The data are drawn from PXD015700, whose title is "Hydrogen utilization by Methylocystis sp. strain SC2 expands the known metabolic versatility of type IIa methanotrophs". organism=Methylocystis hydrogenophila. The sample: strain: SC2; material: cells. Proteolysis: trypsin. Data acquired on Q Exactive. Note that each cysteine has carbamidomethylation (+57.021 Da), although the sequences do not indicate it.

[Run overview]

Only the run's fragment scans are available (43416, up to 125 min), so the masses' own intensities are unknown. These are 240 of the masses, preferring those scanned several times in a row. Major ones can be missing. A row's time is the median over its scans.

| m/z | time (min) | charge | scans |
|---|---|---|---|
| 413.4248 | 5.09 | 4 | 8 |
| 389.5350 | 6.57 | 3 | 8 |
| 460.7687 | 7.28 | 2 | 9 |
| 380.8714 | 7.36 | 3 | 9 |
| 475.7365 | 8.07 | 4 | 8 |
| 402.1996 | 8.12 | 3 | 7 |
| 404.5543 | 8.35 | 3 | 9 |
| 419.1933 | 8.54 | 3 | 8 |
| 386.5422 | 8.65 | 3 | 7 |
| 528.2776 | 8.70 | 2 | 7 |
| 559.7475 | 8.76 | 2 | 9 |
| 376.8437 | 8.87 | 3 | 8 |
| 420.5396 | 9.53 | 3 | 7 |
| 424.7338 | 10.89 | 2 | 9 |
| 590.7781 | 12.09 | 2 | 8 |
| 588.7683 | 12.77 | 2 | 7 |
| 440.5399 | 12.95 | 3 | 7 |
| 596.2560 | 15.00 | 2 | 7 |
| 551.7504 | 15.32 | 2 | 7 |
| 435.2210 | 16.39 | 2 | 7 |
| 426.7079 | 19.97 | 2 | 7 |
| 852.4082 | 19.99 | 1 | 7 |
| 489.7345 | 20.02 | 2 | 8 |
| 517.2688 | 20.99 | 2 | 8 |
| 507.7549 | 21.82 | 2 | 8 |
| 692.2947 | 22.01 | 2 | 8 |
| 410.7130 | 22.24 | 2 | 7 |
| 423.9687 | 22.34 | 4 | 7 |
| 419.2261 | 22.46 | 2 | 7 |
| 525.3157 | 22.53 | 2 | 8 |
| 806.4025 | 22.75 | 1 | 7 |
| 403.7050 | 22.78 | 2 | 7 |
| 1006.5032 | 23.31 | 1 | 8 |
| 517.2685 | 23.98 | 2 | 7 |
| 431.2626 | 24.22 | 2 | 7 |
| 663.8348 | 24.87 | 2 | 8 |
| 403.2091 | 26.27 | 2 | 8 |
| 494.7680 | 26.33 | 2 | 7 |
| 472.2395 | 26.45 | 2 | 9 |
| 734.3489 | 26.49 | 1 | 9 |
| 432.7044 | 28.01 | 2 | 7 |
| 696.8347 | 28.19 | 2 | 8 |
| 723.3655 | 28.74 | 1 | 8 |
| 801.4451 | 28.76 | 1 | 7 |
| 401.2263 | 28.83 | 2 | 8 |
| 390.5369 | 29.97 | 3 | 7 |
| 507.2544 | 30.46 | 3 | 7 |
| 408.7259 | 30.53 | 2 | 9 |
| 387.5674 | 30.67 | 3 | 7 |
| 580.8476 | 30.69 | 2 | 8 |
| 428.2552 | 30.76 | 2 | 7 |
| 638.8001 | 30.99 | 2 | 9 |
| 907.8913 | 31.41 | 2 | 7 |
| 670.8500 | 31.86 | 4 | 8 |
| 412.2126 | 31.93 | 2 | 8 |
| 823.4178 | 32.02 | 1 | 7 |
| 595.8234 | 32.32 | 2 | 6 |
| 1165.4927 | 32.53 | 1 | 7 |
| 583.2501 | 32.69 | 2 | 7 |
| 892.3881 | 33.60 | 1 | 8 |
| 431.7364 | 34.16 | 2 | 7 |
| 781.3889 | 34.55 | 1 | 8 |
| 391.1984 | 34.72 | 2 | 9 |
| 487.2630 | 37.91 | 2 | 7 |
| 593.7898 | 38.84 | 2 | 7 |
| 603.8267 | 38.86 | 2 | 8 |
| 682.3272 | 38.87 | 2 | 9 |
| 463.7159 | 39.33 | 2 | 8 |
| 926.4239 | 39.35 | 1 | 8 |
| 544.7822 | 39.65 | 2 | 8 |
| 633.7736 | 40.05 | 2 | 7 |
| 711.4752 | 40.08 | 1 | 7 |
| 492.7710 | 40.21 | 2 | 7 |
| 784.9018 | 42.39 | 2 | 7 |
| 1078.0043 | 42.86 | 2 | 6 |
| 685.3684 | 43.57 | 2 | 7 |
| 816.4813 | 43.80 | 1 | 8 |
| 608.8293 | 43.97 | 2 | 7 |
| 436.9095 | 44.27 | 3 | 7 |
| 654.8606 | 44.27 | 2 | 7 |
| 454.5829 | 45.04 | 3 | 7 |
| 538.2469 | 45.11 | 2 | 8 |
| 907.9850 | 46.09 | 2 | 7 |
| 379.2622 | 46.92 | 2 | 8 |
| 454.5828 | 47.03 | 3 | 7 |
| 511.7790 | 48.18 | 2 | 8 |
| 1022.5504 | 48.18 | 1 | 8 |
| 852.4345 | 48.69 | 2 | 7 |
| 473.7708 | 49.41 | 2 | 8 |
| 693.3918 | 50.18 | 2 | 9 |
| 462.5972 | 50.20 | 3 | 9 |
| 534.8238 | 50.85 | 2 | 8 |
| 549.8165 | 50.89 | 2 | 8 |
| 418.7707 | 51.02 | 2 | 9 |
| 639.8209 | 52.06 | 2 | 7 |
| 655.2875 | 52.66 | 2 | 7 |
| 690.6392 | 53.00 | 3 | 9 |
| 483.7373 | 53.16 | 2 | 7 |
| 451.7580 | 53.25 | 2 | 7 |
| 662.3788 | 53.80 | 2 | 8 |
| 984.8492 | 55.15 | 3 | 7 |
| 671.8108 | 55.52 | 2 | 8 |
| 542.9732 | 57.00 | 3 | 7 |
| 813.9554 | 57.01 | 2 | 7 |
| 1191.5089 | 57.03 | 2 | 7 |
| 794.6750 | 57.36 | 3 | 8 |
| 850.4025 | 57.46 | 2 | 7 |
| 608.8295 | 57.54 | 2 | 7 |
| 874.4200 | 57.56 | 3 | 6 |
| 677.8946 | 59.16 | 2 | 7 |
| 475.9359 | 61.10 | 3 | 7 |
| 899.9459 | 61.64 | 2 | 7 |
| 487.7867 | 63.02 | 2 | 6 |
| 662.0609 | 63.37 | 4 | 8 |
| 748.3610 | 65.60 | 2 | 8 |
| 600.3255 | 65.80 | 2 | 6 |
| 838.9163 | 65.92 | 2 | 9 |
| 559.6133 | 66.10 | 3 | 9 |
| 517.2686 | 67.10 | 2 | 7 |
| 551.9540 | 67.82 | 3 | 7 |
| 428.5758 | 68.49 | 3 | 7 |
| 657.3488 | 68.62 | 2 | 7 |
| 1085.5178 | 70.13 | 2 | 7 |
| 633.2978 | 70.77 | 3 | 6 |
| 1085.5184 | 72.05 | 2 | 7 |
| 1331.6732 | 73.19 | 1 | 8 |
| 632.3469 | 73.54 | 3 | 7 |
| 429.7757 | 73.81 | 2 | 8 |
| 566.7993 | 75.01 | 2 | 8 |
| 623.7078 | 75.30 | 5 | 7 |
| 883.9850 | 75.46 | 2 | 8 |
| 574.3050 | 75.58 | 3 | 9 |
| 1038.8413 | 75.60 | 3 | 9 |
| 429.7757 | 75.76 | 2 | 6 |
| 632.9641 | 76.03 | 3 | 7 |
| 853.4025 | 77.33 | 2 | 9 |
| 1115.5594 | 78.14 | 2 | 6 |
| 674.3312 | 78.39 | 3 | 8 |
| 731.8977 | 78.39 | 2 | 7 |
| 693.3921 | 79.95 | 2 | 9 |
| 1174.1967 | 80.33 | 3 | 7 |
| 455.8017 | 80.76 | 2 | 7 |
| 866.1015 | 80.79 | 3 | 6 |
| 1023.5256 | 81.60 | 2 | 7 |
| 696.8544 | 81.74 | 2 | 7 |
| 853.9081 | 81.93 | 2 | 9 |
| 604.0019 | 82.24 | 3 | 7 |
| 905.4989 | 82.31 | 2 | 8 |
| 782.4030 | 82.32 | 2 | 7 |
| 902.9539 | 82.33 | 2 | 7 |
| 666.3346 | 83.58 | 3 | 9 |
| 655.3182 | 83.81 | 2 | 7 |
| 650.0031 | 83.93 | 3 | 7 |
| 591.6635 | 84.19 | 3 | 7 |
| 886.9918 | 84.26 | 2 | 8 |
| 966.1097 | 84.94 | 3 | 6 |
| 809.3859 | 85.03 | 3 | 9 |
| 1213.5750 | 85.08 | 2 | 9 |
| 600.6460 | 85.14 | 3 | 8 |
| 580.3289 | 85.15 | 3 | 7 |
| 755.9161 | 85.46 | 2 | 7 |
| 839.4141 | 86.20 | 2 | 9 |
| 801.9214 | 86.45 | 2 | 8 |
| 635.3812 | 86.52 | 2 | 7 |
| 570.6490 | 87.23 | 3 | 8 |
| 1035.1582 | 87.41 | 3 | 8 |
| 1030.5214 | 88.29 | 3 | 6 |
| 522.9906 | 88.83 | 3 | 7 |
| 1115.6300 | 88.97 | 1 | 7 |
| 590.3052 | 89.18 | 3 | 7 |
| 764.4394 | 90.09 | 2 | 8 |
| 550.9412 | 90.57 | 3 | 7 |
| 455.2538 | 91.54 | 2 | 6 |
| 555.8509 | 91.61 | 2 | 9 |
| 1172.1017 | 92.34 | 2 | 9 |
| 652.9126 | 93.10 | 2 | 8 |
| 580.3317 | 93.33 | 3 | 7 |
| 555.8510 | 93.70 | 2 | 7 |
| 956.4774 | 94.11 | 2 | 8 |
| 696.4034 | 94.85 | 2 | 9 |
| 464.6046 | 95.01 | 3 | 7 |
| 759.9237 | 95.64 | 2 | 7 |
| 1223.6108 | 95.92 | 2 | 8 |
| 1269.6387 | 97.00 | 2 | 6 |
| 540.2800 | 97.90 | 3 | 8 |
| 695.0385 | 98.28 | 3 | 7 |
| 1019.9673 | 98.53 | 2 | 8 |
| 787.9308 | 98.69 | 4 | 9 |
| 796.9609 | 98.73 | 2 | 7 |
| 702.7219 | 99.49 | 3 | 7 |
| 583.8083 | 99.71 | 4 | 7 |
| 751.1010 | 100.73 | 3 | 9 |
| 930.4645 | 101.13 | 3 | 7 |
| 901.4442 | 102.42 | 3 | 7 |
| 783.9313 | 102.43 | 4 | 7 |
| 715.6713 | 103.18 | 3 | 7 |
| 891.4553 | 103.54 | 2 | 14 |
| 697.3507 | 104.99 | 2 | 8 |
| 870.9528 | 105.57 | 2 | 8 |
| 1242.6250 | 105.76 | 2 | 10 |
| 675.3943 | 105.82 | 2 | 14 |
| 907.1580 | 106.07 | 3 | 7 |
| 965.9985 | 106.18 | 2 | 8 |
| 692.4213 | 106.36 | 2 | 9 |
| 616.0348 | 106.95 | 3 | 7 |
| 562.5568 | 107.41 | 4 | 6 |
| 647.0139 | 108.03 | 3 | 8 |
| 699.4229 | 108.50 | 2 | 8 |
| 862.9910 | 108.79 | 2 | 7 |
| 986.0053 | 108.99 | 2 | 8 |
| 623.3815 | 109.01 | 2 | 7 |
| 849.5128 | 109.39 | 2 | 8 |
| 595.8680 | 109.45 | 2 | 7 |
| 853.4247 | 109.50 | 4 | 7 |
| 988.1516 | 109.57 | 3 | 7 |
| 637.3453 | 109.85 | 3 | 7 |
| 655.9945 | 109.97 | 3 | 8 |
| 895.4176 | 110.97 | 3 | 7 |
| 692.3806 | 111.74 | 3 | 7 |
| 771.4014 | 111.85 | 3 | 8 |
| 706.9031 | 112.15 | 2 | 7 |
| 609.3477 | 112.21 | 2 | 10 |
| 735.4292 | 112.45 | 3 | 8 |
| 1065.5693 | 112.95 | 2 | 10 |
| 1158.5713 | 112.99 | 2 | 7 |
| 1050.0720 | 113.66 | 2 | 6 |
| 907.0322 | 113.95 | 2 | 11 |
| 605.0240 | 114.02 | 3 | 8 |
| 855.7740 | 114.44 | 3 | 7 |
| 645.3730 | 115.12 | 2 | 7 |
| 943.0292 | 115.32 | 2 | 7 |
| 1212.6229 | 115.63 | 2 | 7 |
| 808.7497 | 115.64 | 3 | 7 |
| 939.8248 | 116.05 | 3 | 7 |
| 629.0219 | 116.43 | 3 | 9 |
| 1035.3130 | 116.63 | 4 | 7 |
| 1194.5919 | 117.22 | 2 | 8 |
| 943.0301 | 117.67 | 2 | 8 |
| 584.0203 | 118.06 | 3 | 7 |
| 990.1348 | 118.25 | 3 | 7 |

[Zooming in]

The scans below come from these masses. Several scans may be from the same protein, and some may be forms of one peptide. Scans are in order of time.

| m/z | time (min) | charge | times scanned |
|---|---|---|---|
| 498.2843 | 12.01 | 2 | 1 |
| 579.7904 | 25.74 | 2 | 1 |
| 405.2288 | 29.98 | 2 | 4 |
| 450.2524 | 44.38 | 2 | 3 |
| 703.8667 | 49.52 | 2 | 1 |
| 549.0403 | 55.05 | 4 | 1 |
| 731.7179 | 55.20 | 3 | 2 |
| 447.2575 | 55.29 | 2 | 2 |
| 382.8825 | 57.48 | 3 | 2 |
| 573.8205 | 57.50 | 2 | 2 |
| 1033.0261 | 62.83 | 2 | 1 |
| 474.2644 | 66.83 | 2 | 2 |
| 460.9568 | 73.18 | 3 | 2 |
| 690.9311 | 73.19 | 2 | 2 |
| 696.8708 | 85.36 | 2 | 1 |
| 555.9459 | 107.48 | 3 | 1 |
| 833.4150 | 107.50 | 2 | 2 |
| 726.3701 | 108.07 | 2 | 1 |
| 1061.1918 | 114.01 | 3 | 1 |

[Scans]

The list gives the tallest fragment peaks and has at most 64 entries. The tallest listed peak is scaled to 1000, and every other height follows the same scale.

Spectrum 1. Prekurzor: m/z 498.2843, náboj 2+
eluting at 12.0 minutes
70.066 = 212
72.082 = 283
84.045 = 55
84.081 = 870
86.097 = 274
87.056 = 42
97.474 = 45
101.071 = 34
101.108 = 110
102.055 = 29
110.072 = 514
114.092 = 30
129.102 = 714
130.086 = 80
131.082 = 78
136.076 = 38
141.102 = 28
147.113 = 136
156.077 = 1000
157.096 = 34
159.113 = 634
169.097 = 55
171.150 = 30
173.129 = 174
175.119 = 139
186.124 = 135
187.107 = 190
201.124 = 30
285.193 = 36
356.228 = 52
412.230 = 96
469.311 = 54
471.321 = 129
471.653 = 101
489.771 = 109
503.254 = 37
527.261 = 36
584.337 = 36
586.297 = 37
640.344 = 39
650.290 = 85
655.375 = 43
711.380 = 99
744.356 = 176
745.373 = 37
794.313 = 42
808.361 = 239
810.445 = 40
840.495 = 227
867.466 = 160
Call: KGVAIDAGKH [99%]
Fragment ions:
156.077 y1
412.230 y4
527.261 y5
640.344 y6
711.380 y7
810.445 y8
867.466 y9
186.124 b2
285.193 b3
356.228 b4
469.311 b5
584.337 b6
655.375 b7
840.495 b9
169.097 b2-NH3
101.108 a1
489.771 precursor-NH3++
129.102 GV-CO internal
157.096 GV internal
72.082 imm V
84.081 imm K-NH3
86.097 imm L/I
110.072 imm H

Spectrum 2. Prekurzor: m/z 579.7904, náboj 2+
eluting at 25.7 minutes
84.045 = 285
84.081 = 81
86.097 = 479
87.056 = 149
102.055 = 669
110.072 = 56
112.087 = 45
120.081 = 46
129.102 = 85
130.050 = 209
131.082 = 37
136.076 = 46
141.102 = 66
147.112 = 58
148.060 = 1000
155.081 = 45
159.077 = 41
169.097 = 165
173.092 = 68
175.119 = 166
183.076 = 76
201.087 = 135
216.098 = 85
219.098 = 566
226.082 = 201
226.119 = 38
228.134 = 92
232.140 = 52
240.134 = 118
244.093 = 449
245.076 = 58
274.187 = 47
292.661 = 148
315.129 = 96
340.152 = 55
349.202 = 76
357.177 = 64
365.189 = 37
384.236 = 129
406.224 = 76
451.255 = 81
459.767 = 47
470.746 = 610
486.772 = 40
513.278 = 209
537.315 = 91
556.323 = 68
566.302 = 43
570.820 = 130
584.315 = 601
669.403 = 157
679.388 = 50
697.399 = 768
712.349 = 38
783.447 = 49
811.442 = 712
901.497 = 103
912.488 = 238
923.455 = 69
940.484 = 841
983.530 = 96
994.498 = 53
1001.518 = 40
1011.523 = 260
Call: RVQEALNEAE [99%]
Fragment ions:
148.060 y1
219.098 y2
384.236 b3
513.278 b4
584.315 b5
292.661 b5++
697.399 b6
349.202 b6++
811.442 b7
406.224 b7++
940.484 b8
470.746 b8++
1011.523 b9
130.050 y1-H2O
201.087 y2-H2O
566.302 b5-H2O
679.388 b6-H2O
923.455 b8-NH3
994.498 b9-NH3
556.323 a5
669.403 a6
783.447 a7
912.488 a8
983.530 a9
216.098 NE-CO internal
226.082 NE-H2O internal
228.134 VQ internal
244.093 NE internal
315.129 NEA internal
357.177 VQE internal
84.045 imm E-H2O
86.097 imm L/I
87.056 imm N
102.055 imm E
112.087 imm R-NH3

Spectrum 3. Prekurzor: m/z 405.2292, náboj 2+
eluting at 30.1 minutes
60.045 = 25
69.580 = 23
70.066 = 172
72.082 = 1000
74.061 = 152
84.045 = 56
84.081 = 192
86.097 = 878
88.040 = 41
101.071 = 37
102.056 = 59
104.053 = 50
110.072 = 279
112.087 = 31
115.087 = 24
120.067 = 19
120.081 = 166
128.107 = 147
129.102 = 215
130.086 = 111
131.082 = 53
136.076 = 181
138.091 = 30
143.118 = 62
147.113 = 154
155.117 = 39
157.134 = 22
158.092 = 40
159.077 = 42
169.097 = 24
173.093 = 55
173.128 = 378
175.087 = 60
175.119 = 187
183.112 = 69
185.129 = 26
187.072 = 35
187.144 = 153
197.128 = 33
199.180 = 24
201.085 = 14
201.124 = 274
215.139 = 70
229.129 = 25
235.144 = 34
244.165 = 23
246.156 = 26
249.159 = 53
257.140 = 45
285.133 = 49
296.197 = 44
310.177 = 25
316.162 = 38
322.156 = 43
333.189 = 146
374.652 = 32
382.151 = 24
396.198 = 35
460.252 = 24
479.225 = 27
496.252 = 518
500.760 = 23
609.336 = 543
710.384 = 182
Call: VTIYSAR [90%]
Fragment ions:
175.119 y1
246.156 y2
333.189 y3
496.252 y4
609.336 y5
710.384 y6
201.124 b2
158.092 y1-NH3
229.129 y2-NH3
316.162 y3-NH3
479.225 y4-NH3
183.112 b2-H2O
296.197 b3-H2O
173.128 a2
131.082 SA-CO internal
159.077 SA internal
187.144 TI-CO internal
197.128 TI-H2O internal
215.139 TI internal
60.045 imm S
72.082 imm V
74.061 imm T
86.097 imm L/I
112.087 imm R-NH3
136.076 imm Y

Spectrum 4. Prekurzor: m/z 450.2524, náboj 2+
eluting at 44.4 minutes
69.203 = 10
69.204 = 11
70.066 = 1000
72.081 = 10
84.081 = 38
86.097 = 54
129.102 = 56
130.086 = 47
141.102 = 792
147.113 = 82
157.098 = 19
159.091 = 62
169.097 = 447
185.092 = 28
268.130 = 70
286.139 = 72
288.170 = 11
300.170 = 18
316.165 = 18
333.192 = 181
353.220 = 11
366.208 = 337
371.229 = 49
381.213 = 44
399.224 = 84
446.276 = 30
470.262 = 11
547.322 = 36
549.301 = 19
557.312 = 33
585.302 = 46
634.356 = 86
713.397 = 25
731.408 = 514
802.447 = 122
Call: PAPSTIWK [99%]
Fragment ions:
147.113 y1
333.192 y2
446.276 y3
547.322 y4
634.356 y5
731.408 y6
366.208 y6++
802.447 y7
169.097 b2
129.102 y1-H2O
130.086 y1-NH3
316.165 y2-NH3
713.397 y6-H2O
549.301 b6-H2O
141.102 a2
157.098 PS-CO internal
185.092 PS internal
268.130 PST-H2O internal
286.139 PST internal
300.170 IW internal
399.224 PSTI internal
585.302 PSTIW internal
70.066 imm P
84.081 imm K-NH3
86.097 imm L/I
159.091 imm W

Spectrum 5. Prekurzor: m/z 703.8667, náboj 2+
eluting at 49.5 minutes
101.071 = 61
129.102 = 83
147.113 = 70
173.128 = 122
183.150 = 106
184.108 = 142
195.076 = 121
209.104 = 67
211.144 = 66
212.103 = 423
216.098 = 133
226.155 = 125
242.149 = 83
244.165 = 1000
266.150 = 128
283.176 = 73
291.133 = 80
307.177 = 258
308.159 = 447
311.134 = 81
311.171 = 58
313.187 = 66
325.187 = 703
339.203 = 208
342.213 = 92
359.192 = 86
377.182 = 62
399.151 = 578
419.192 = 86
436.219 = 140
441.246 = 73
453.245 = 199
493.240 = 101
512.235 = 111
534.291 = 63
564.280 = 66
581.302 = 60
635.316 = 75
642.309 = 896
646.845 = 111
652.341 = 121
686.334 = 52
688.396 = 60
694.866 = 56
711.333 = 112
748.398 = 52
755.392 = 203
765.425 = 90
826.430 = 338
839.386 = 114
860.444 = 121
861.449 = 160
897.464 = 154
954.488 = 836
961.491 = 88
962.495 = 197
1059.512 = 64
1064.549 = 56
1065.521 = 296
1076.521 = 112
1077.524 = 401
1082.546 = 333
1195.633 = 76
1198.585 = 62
Call: NPLQGAALPADDPK [99%]
Fragment ions:
147.113 y1
244.165 y2
359.192 y3
642.309 y6
755.392 y7
826.430 y8
897.464 y9
954.488 y10
1082.546 y11
1195.633 y12
646.845 y13++
212.103 b2
325.187 b3
453.245 b4
581.302 b6
652.341 b7
765.425 b8
129.102 y1-H2O
226.155 y2-H2O
1065.521 y11-NH3
195.076 b2-NH3
307.177 b3-H2O
308.159 b3-NH3
436.219 b4-NH3
493.240 b5-NH3
564.280 b6-NH3
635.316 b7-NH3
748.398 b8-NH3
184.108 a2
694.866 precursor-H2O++
183.150 PL-CO internal
211.144 PL internal
242.149 LQ internal
313.187 GAAL internal
339.203 PLQ internal
399.151 PADD internal
101.071 imm Q

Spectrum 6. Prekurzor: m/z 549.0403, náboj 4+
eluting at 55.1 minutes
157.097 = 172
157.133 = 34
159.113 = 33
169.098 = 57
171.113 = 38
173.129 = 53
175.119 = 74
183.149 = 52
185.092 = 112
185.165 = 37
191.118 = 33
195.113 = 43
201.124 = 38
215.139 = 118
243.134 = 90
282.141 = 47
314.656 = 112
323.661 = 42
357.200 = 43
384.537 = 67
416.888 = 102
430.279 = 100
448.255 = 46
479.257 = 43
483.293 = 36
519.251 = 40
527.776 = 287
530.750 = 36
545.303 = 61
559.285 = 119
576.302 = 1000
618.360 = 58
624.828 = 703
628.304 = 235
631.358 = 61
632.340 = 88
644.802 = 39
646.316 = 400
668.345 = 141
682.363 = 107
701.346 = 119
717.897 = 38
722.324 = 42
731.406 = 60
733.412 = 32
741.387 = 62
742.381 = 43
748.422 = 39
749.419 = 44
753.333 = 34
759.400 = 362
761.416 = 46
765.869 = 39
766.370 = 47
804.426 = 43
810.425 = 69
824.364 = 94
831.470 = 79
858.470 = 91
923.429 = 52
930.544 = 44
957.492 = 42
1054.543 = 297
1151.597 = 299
Call: KGSTGQSIVSPPPFQHDLAAR [99%]
Fragment ions:
175.119 y1
430.279 y4
545.303 y5
682.363 y6
810.425 y7
957.492 y8
1054.543 y9
527.776 y9++
1151.597 y10
576.302 y10++
384.537 y10+++
624.828 y11++
416.888 y11+++
668.345 y12++
559.285 b6
646.316 b7
323.661 b7++
759.400 b8
858.470 b9
169.098 b2-NH3
628.304 b7-H2O
314.656 b7-H2O++
741.387 b8-H2O
731.406 a8
157.097 SP-CO internal
173.129 SI-CO internal
185.092 SP internal
195.113 PP internal
201.124 SI internal
722.324 PPFQHD internal

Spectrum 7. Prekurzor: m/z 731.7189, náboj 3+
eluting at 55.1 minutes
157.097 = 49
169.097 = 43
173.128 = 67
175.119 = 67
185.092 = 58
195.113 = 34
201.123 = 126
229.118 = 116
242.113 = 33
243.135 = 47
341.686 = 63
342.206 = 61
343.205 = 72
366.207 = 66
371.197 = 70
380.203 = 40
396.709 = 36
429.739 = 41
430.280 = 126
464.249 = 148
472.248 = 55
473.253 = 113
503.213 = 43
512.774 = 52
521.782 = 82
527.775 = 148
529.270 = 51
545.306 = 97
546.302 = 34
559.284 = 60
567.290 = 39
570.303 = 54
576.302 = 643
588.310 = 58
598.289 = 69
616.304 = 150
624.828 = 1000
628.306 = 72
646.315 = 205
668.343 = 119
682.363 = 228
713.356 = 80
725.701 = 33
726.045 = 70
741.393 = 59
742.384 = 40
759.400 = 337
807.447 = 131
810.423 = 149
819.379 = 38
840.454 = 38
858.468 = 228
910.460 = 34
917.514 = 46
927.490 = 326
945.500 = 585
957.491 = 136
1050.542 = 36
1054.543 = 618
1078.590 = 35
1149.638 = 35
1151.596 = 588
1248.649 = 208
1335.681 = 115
Same neutral mass as scan 6, in a different charge state and at about the same time. Shared peaks include that scan's y7, y8, y9, y9++, y10, y10++, y11++ and y12++.
Call: KGSTGQSIVSPPPFQHDLAAR [99%]
Fragment ions:
175.119 y1
430.280 y4
545.306 y5
682.363 y6
341.686 y6++
810.423 y7
957.491 y8
1054.543 y9
527.775 y9++
1151.596 y10
576.302 y10++
1248.649 y11
624.828 y11++
1335.681 y12
668.343 y12++
559.284 b6
646.315 b7
759.400 b8
380.203 b8++
858.468 b9
429.739 b9++
945.500 b10
473.253 b10++
521.782 b11++
570.303 b12++
396.709 y7-H2O++
169.097 b2-NH3
628.306 b7-H2O
741.393 b8-H2O
371.197 b8-H2O++
840.454 b9-H2O
927.490 b10-H2O
464.249 b10-H2O++
512.774 b11-H2O++
726.045 precursor-NH3+++
157.097 SP-CO internal
173.128 SI-CO internal
185.092 SP internal
195.113 PP internal
201.123 SI internal
229.118 DL internal
567.290 PPPFQ internal

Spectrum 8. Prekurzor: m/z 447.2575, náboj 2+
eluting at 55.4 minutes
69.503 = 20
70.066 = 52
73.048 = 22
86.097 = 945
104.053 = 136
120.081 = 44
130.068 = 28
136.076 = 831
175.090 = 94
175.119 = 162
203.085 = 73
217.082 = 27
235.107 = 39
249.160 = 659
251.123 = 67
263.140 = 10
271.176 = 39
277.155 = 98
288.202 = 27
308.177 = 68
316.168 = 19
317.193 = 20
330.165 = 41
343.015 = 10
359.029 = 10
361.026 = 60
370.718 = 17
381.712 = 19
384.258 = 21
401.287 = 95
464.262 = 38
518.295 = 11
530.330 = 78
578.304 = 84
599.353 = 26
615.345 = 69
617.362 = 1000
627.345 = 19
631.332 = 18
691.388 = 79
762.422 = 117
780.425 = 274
Call: LYSELLR [99%]
Fragment ions:
175.119 y1
288.202 y2
401.287 y3
530.330 y4
617.362 y5
780.425 y6
277.155 b2
271.176 y2-NH3
384.258 y3-NH3
599.353 y5-H2O
381.712 y6-H2O++
249.160 a2
217.082 SE internal
330.165 SEL internal
86.097 imm L/I
136.076 imm Y
Looks chimeric with: MALNFAAR (2+), giving b2 203.085, b3 316.168, y3 317.193, y4 464.262, y5 578.304, y6 691.388, y7 762.422

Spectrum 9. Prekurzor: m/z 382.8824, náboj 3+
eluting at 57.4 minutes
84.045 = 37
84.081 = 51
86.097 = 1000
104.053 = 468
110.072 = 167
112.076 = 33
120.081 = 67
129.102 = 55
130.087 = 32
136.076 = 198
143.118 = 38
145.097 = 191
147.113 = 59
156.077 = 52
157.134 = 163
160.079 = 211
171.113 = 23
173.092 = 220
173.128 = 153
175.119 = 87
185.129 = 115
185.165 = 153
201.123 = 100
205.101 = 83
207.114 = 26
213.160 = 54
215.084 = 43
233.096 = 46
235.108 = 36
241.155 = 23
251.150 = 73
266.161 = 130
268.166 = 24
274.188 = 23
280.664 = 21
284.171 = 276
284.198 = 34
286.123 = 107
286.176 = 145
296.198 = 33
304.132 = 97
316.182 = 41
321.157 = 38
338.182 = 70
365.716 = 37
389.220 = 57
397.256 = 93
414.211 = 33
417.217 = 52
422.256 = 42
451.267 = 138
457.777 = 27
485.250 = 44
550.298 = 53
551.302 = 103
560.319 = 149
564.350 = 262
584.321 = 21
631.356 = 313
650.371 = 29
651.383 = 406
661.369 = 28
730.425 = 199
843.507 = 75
Call: MTALVAYIHK [99%]
Fragment ions:
147.113 y1
284.171 y2
397.256 y3
560.319 y4
280.664 y4++
631.356 y5
316.182 y5++
730.425 y6
365.716 y6++
843.507 y7
422.256 y7++
457.777 y8++
233.096 b2
304.132 b3
417.217 b4
129.102 y1-H2O
130.087 y1-NH3
266.161 y2-H2O
215.084 b2-H2O
286.123 b3-H2O
205.101 a2
389.220 a4
143.118 VA-CO internal
145.097 TA-CO internal
157.134 AL-CO internal
171.113 VA internal
173.092 TA internal
185.129 AL internal
185.165 LV-CO internal
207.114 AY-CO internal
213.160 LV internal
235.108 AY internal
251.150 IH internal
268.166 TAL-H2O internal
284.198 ALV internal
286.176 TAL internal
414.211 YIH internal
485.250 AYIH internal
84.081 imm K-NH3
86.097 imm L/I
104.053 imm M
110.072 imm H
136.076 imm Y

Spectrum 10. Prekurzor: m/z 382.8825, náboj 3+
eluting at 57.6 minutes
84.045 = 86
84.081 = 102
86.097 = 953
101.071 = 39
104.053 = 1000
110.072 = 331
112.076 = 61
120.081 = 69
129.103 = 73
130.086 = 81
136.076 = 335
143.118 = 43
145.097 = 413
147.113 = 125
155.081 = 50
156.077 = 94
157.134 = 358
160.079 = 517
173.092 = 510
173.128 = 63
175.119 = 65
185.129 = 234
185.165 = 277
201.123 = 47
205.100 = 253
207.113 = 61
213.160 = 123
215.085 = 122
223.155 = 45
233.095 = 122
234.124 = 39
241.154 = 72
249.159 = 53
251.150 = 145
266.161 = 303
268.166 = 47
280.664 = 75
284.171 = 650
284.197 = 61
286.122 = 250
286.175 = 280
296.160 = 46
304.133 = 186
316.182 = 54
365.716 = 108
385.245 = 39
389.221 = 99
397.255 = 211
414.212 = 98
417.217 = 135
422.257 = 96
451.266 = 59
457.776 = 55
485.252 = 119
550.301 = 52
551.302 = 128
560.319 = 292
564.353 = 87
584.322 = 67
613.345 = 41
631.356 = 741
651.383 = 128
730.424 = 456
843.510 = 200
The same precursor as scan 9 and at about the same time. The peaks in common include scan 9's y4++, y5, y5++, y6, y6++, y7, y7++ and y8++.
Call: MTALVAYIHK [99%]
Fragment ions:
147.113 y1
284.171 y2
397.255 y3
560.319 y4
280.664 y4++
631.356 y5
316.182 y5++
730.424 y6
365.716 y6++
843.510 y7
422.257 y7++
457.776 y8++
233.095 b2
304.133 b3
417.217 b4
129.103 y1-H2O
130.086 y1-NH3
266.161 y2-H2O
215.085 b2-H2O
286.122 b3-H2O
205.100 a2
389.221 a4
145.097 TA-CO internal
155.081 TA-H2O internal
157.134 AL-CO internal
173.092 TA internal
185.129 AL internal
185.165 LV-CO internal
213.160 LV internal
223.155 IH-CO internal
251.150 IH internal
268.166 TAL-H2O internal
284.197 ALV internal
286.175 TAL internal
385.245 TALV internal
414.212 YIH internal
485.252 AYIH internal
84.081 imm K-NH3
86.097 imm L/I
104.053 imm M
110.072 imm H
136.076 imm Y

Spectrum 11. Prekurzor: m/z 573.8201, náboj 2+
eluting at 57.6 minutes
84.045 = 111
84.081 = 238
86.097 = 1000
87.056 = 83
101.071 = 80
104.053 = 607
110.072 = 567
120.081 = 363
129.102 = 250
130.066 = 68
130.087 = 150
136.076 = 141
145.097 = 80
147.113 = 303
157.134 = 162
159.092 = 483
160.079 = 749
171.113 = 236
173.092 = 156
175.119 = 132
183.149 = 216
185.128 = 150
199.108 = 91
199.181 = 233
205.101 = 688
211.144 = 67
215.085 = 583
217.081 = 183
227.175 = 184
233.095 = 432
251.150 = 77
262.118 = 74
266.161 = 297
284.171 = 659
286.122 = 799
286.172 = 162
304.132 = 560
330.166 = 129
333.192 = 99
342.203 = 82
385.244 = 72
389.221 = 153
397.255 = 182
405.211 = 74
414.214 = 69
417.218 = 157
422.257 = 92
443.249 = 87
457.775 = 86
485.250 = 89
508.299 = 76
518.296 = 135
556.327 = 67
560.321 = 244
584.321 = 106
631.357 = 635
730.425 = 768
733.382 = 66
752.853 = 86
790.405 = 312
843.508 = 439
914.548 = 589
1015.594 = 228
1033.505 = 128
The same neutral mass as scan 10, at another charge and at about the same time. The peaks in common include scan 10's y2, y3, y4, y5, y6, y7, y7++ and y8++.
Call: MTALVAYIHK [99%]
Fragment ions:
147.113 y1
284.171 y2
397.255 y3
560.321 y4
631.357 y5
730.425 y6
843.508 y7
422.257 y7++
914.548 y8
457.775 y8++
1015.594 y9
508.299 y9++
233.095 b2
304.132 b3
417.218 b4
129.102 y1-H2O
130.087 y1-NH3
266.161 y2-H2O
215.085 b2-H2O
286.122 b3-H2O
205.101 a2
389.221 a4
145.097 TA-CO internal
157.134 AL-CO internal
171.113 VA internal
173.092 TA internal
185.128 AL internal
251.150 IH internal
385.244 TALV internal
414.214 YIH internal
485.250 AYIH internal
84.081 imm K-NH3
86.097 imm L/I
104.053 imm M
110.072 imm H
136.076 imm Y

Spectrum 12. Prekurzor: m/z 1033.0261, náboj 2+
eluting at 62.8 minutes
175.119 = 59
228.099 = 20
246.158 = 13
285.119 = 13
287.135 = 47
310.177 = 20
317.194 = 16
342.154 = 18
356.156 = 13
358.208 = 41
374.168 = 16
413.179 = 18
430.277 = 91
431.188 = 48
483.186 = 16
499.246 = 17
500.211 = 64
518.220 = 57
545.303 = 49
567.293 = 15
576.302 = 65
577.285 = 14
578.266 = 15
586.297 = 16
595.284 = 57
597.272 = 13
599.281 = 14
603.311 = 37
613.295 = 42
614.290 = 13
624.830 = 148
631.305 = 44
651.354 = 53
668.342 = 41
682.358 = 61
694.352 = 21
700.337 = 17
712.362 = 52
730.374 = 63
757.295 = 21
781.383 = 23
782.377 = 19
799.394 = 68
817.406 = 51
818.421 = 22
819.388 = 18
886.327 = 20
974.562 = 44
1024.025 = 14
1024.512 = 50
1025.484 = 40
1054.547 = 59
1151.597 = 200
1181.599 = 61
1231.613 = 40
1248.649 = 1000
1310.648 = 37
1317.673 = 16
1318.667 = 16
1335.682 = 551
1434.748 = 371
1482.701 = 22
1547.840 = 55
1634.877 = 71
Compared with scan 6, this peptide measures about 128.09 Da lighter. Shared peaks include that scan's y4, y5, y6, y9, y10, y10++, y11++ and y12++. Moved by the same mass: scan 6's b6 to 431.188 (b5 here), b7 to 518.220 (b6 here), b8 to 631.305 (b7 here), b9 to 730.374 (b8 here).
Call: GSTGQSIVSPPPFQHDLAAR [99%]
Fragment ions:
175.119 y1
246.158 y2
317.194 y3
430.277 y4
545.303 y5
682.358 y6
1054.547 y9
1151.597 y10
576.302 y10++
1248.649 y11
624.830 y11++
1335.682 y12
668.342 y12++
1434.748 y13
1547.840 y14
1634.877 y15
431.188 b5
518.220 b6
631.305 b7
730.374 b8
817.406 b9
567.293 y10-H2O++
1231.613 y11-NH3
1317.673 y12-H2O
228.099 b3-H2O
285.119 b4-H2O
413.179 b5-H2O
500.211 b6-H2O
613.295 b7-H2O
712.362 b8-H2O
799.394 b9-H2O
603.311 a7
1024.025 precursor-H2O++
1024.512 precursor-NH3++
287.135 TGQ internal
374.168 STGQ internal
1318.667 y12-H2O isotope

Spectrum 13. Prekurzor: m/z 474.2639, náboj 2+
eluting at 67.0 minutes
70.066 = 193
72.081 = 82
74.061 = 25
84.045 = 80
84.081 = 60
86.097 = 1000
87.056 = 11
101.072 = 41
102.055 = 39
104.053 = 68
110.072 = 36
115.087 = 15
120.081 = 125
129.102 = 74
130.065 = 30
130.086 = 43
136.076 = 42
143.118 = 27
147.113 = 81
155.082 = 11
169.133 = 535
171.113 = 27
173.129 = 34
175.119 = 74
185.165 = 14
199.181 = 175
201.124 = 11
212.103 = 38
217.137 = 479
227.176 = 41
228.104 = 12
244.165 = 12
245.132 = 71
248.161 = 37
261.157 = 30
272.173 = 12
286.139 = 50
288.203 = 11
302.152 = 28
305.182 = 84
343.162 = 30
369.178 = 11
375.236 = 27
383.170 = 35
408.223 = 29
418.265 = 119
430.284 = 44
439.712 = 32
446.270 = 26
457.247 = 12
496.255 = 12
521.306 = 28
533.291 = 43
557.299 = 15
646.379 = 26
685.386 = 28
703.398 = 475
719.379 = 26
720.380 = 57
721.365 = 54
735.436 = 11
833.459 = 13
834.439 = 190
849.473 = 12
Call: LMGLDLGTK [99%]
Fragment ions:
147.113 y1
248.161 y2
305.182 y3
418.265 y4
533.291 y5
646.379 y6
703.398 y7
834.439 y8
245.132 b2
302.152 b3
129.102 y1-H2O
130.086 y1-NH3
201.124 y4-NH3++
685.386 y7-H2O
217.137 a2
143.118 GL-CO internal
171.113 GL internal
286.139 GLD internal
74.061 imm T
84.081 imm K-NH3
86.097 imm L/I
104.053 imm M

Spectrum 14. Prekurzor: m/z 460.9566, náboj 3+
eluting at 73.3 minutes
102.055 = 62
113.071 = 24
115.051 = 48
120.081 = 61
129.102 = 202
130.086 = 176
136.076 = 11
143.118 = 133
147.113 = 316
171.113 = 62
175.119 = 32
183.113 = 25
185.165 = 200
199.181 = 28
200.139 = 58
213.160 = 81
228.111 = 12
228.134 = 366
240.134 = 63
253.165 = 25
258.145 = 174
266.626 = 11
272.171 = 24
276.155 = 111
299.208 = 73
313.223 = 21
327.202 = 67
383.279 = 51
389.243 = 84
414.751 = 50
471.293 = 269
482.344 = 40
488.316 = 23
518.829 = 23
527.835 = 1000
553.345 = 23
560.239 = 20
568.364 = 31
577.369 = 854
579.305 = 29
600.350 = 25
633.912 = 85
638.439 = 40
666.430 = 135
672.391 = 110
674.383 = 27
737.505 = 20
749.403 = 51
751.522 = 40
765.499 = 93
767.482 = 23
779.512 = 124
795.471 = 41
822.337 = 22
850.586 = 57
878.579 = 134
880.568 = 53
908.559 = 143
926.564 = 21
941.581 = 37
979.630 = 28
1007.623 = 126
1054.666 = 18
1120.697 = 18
Call: GGLVLLRPSVLEK [99%]
Fragment ions:
147.113 y1
276.155 y2
389.243 y3
672.391 y6
414.751 y7++
941.581 y8
471.293 y8++
1054.666 y9
527.835 y9++
577.369 y10++
633.912 y11++
115.051 b2
228.134 b3
327.202 b4
129.102 y1-H2O
130.086 y1-NH3
258.145 y2-H2O
518.829 y9-H2O++
568.364 y10-H2O++
200.139 a3
299.208 a4
143.118 GL-CO internal
171.113 GL internal
185.165 LV-CO internal
213.160 LV internal
383.279 LLR internal
482.344 VLLR internal
102.055 imm E

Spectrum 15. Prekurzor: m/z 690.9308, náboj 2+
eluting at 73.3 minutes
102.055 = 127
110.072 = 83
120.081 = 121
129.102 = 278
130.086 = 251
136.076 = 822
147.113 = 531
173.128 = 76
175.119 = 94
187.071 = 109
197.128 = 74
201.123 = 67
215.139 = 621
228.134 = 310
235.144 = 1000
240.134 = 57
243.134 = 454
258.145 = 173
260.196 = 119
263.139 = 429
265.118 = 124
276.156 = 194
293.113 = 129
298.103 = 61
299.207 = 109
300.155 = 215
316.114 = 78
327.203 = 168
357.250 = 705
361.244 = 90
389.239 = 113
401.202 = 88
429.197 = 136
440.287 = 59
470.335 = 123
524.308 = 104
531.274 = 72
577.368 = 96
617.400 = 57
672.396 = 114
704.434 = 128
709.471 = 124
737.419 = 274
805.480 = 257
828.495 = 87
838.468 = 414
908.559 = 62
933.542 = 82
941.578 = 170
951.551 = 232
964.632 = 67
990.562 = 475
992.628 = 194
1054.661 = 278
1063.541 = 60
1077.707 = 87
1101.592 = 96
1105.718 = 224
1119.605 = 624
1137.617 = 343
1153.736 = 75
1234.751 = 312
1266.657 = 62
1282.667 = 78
The same neutral mass as scan 14, in a different charge state and at about the same time. Shared peaks include that scan's b4, y1, y2, y3, y6, y8, y9 and y10++.
Call: GGLVLLRPSVLEK [99%]
Fragment ions:
147.113 y1
276.156 y2
389.239 y3
672.396 y6
828.495 y7
941.578 y8
1054.661 y9
1153.736 y10
577.368 y10++
228.134 b3
327.203 b4
440.287 b5
709.471 b7
992.628 b10
1105.718 b11
1234.751 b12
129.102 y1-H2O
130.086 y1-NH3
258.145 y2-H2O
299.207 a4
964.632 a10
102.055 imm E
Looks chimeric with: LEGELTGGVYTLK (2+), giving b2 243.134, y2 260.196, b3 300.155, y3 361.244, b4 429.197, y4 524.308, y7 737.419, y8 838.468, y9 951.551, y11 1137.617, y12 1266.657

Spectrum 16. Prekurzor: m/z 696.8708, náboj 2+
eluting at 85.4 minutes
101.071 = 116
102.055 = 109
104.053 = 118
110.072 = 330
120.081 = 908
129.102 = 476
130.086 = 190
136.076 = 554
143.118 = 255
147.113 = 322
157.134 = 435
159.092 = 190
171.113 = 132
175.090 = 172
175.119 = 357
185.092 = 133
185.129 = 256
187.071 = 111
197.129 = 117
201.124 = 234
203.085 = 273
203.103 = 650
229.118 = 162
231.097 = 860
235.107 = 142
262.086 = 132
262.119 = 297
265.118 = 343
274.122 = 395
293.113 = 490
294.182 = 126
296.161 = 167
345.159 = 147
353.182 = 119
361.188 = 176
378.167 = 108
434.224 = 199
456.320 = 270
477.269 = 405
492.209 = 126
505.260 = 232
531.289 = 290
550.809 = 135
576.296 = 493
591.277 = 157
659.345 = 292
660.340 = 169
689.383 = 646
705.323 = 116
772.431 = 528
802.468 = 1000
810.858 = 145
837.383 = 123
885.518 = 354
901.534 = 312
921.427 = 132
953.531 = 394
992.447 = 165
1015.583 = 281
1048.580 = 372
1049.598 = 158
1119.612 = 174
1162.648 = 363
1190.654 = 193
Call: MAAAYILQGALDR [95%]
Fragment ions:
175.119 y1
531.289 y5
659.345 y6
772.431 y7
885.518 y8
1048.580 y9
1119.612 y10
1190.654 y11
203.085 b2
274.122 b3
345.159 b4
175.090 a2
101.071 imm Q
104.053 imm M
136.076 imm Y
Looks chimeric with: TEFNVILAATGEK (2+), giving y1 147.113, b2 231.097, b3 378.167, y4 434.224, b4 492.209, y5 505.260, y6 576.296, b5 591.277, y7 689.383, y8 802.468, y9 901.534, y10 1015.583, y11 1162.648

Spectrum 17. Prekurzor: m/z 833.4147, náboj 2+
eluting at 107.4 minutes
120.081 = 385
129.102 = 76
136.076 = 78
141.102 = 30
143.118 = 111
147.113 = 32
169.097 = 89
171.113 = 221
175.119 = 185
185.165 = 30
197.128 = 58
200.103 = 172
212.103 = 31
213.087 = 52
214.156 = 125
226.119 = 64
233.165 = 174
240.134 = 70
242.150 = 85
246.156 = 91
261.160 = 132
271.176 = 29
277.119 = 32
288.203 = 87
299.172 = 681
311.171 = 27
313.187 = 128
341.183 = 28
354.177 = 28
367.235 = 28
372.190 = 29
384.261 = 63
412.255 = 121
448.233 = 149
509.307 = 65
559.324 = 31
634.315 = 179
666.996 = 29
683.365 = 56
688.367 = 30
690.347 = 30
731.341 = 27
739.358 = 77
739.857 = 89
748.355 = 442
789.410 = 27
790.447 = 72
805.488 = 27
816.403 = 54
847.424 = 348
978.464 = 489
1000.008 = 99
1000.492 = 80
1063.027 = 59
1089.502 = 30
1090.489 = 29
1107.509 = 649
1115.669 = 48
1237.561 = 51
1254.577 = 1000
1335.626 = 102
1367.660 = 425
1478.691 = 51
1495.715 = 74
Call: VAQLFEMVNWCIR [99%]
Fragment ions:
175.119 y1
288.203 y2
448.233 y3
634.315 y4
748.355 y5
847.424 y6
978.464 y7
1107.509 y8
1254.577 y9
1367.660 y10
1495.715 y11
171.113 b2
299.172 b3
412.255 b4
559.324 b5
688.367 b6
1089.502 y8-H2O
1090.489 y8-NH3
1478.691 y11-NH3
739.358 y11-H2O++
143.118 a2
271.176 a3
384.261 a4
200.103 AQ internal
214.156 QL-CO internal
233.165 LF-CO internal
242.150 QL internal
261.160 LF internal
277.119 FE internal
313.187 AQL internal
120.081 imm F
739.857 y11-H2O++ isotope

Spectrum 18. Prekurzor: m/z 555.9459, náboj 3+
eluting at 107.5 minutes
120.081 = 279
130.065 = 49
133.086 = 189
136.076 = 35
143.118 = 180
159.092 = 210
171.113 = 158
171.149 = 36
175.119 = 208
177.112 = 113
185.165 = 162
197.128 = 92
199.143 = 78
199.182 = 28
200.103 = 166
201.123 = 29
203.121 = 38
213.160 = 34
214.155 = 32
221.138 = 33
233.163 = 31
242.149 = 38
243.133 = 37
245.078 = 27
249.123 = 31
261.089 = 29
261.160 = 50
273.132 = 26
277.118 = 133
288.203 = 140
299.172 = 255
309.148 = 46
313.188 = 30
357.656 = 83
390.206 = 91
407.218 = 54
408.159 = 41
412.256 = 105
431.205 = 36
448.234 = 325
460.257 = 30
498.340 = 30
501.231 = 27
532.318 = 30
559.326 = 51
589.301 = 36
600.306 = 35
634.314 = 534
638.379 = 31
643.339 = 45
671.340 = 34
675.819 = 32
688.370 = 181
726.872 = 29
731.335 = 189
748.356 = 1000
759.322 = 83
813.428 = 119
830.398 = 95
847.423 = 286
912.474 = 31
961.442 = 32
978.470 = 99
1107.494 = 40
The same neutral mass as scan 17, in a different charge state and at about the same time. The peaks in common include that scan's b6, y1, y2, y3, y4, y5, y6 and y7.
Call: VAQLFEMVNWCIR [99%]
Fragment ions:
175.119 y1
288.203 y2
448.234 y3
634.314 y4
748.356 y5
847.423 y6
978.470 y7
171.113 b2
299.172 b3
412.256 b4
559.326 b5
688.370 b6
431.205 y3-NH3
309.148 y4-NH3++
731.335 y5-NH3
830.398 y6-NH3
961.442 y7-NH3
675.819 y10-NH3++
671.340 b6-NH3
143.118 a2
200.103 AQ internal
214.155 QL-CO internal
233.163 LF-CO internal
242.149 QL internal
249.123 FE-CO internal
261.089 EM internal
261.160 LF internal
277.118 FE internal
313.188 AQL internal
408.159 FEM internal
460.257 AQLF internal
120.081 imm F
159.092 imm W

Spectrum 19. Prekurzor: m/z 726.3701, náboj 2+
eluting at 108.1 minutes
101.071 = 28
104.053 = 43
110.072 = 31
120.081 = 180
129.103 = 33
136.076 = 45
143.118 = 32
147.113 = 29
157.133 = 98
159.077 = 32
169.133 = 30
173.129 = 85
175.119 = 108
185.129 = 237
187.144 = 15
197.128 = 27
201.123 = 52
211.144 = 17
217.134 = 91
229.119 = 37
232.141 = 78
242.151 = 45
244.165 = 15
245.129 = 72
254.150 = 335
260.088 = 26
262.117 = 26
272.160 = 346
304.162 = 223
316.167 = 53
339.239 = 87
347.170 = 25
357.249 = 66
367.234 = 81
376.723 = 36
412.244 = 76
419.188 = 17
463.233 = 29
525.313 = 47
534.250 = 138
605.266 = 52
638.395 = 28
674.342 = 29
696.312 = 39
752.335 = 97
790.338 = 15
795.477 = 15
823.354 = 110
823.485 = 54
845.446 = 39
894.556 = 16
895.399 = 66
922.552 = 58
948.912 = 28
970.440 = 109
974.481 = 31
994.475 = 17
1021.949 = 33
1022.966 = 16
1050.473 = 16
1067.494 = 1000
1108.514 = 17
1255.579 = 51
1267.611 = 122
Call: LASLPFAFWDER [99%]
Fragment ions:
175.119 y1
304.162 y2
419.188 y3
605.266 y4
752.335 y5
970.440 y7
1067.494 y8
534.250 y8++
1267.611 y10
185.129 b2
272.160 b3
1050.473 y8-NH3
254.150 b3-H2O
367.234 b4-H2O
157.133 a2
244.165 a3
159.077 AS internal
173.129 SL-CO internal
201.123 SL internal
211.144 LP internal
217.134 PF-CO internal
245.129 PF internal
316.167 PFA internal
463.233 PFAF internal
120.081 imm F

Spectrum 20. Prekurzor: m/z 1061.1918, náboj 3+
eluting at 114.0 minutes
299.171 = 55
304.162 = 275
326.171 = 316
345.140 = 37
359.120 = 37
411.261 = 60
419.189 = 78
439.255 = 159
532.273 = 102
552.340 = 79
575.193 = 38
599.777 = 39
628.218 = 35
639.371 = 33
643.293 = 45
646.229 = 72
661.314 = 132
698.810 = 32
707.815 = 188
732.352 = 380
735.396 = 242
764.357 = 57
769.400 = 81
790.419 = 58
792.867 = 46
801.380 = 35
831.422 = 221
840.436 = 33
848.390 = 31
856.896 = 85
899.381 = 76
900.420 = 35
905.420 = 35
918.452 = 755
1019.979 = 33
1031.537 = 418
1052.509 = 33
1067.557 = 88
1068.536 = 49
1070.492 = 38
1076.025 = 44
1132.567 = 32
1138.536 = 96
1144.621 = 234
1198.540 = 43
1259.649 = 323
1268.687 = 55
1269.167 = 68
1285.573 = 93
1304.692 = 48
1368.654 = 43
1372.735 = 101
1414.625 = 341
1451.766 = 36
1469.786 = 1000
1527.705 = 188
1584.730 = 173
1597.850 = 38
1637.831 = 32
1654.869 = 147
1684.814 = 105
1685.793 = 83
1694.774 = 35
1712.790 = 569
Call: SEQDDAPRPAAFEIGQPLDLLSVAELDER [99%]
Fragment ions:
304.162 y2
419.189 y3
532.273 y4
661.314 y5
732.352 y6
831.422 y7
918.452 y8
1031.537 y9
1144.621 y10
1259.649 y11
1372.735 y12
1469.786 y13
735.396 y13++
1597.850 y14
1654.869 y15
345.140 b3
575.193 b5
646.229 b6
899.381 b8
1285.573 b12
643.293 b12++
1414.625 b13
707.815 b13++
1527.705 b14
764.357 b14++
1584.730 b15
792.867 b15++
1712.790 b16
856.896 b16++
905.420 b17++
1076.025 b20++
1132.567 b21++
1451.766 y13-H2O
790.419 y14-H2O++
1637.831 y15-NH3
628.218 b6-H2O
698.810 b13-H2O++
1694.774 b16-H2O
848.390 b16-NH3++
299.171 IGQ internal
326.171 PLD internal
359.120 QDD internal
439.255 PLDL internal
552.340 PLDLL internal
639.371 PLDLLS internal

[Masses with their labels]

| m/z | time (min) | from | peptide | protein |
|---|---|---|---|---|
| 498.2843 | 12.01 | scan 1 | KGVAIDAGKH | Cytochrome C (A0ABX6EMV4) |
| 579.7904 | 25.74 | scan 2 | RVQEALNEAE | Crp/Fnr family transcriptional regulator (A0ABX6EM19) |
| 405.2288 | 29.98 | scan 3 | VTIYSAR | - |
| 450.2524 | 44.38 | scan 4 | PAPSTIWK | secG |
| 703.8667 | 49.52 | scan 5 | NPLQGAALPADDPK | Cytochrome C (A0ABX6EMV4) |
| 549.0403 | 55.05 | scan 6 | KGSTGQSIVSPPPFQHDLAAR | Crp/Fnr family transcriptional regulator (A0ABX6EM19) |
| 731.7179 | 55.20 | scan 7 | KGSTGQSIVSPPPFQHDLAAR | Crp/Fnr family transcriptional regulator (A0ABX6EM19) |
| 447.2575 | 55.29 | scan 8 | LYSELLR | Crp/Fnr family transcriptional regulator (A0ABX6EM19) |
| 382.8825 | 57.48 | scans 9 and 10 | MTALVAYIHK | Cytochrome C (A0ABX6EMV4) |
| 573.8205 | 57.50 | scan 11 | MTALVAYIHK | Cytochrome C (A0ABX6EMV4) |
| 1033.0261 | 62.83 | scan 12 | GSTGQSIVSPPPFQHDLAAR | Crp/Fnr family transcriptional regulator (A0ABX6EM19) |
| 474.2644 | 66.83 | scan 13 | LMGLDLGTK | ruvX |
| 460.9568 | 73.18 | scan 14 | GGLVLLRPSVLEK | Crp/Fnr family transcriptional regulator (A0ABX6EM19) |
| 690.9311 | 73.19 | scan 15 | GGLVLLRPSVLEK | Crp/Fnr family transcriptional regulator (A0ABX6EM19) |
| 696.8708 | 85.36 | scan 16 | MAAAYILQGALDR | ruvX |
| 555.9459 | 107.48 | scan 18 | VAQLFEMVNWCIR | Cytochrome C (A0ABX6EMV4) |
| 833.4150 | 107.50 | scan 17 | VAQLFEMVNWCIR | Cytochrome C (A0ABX6EMV4) |
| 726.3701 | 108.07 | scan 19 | LASLPFAFWDER | ruvX |
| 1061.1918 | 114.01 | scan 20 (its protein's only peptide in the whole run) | SEQDDAPRPAAFEIGQPLDLLSVAELDER | DUF1192 domain-containing protein (A0A3G8M890) (rests on one peptide) |

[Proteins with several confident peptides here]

- Scans 1, 5, 9, 10, 11, 17 and 18: 4 peptides of Cytochrome C (F7D13_15300, A0ABX6EMV4, Methylocystis rosea). These scans cover residues 84-120 and 123-132 of its 132 residues.
- Scans 2, 6, 7, 8, 12, 14 and 15: 5 peptides of Crp/Fnr family transcriptional regulator (F7D13_15935, A0ABX6EM19, Methylocystis rosea). These scans cover residues 149-155, 161-181 and 207-229 of its 229 residues.
- Scans 13, 16 and 19: 3 peptides of Putative pre-16S rRNA nuclease (ruvX, A0A3G8M5V4, Methylocystis rosea). These scans cover residues 19-27, 100-111 and 138-150 of its 154 residues.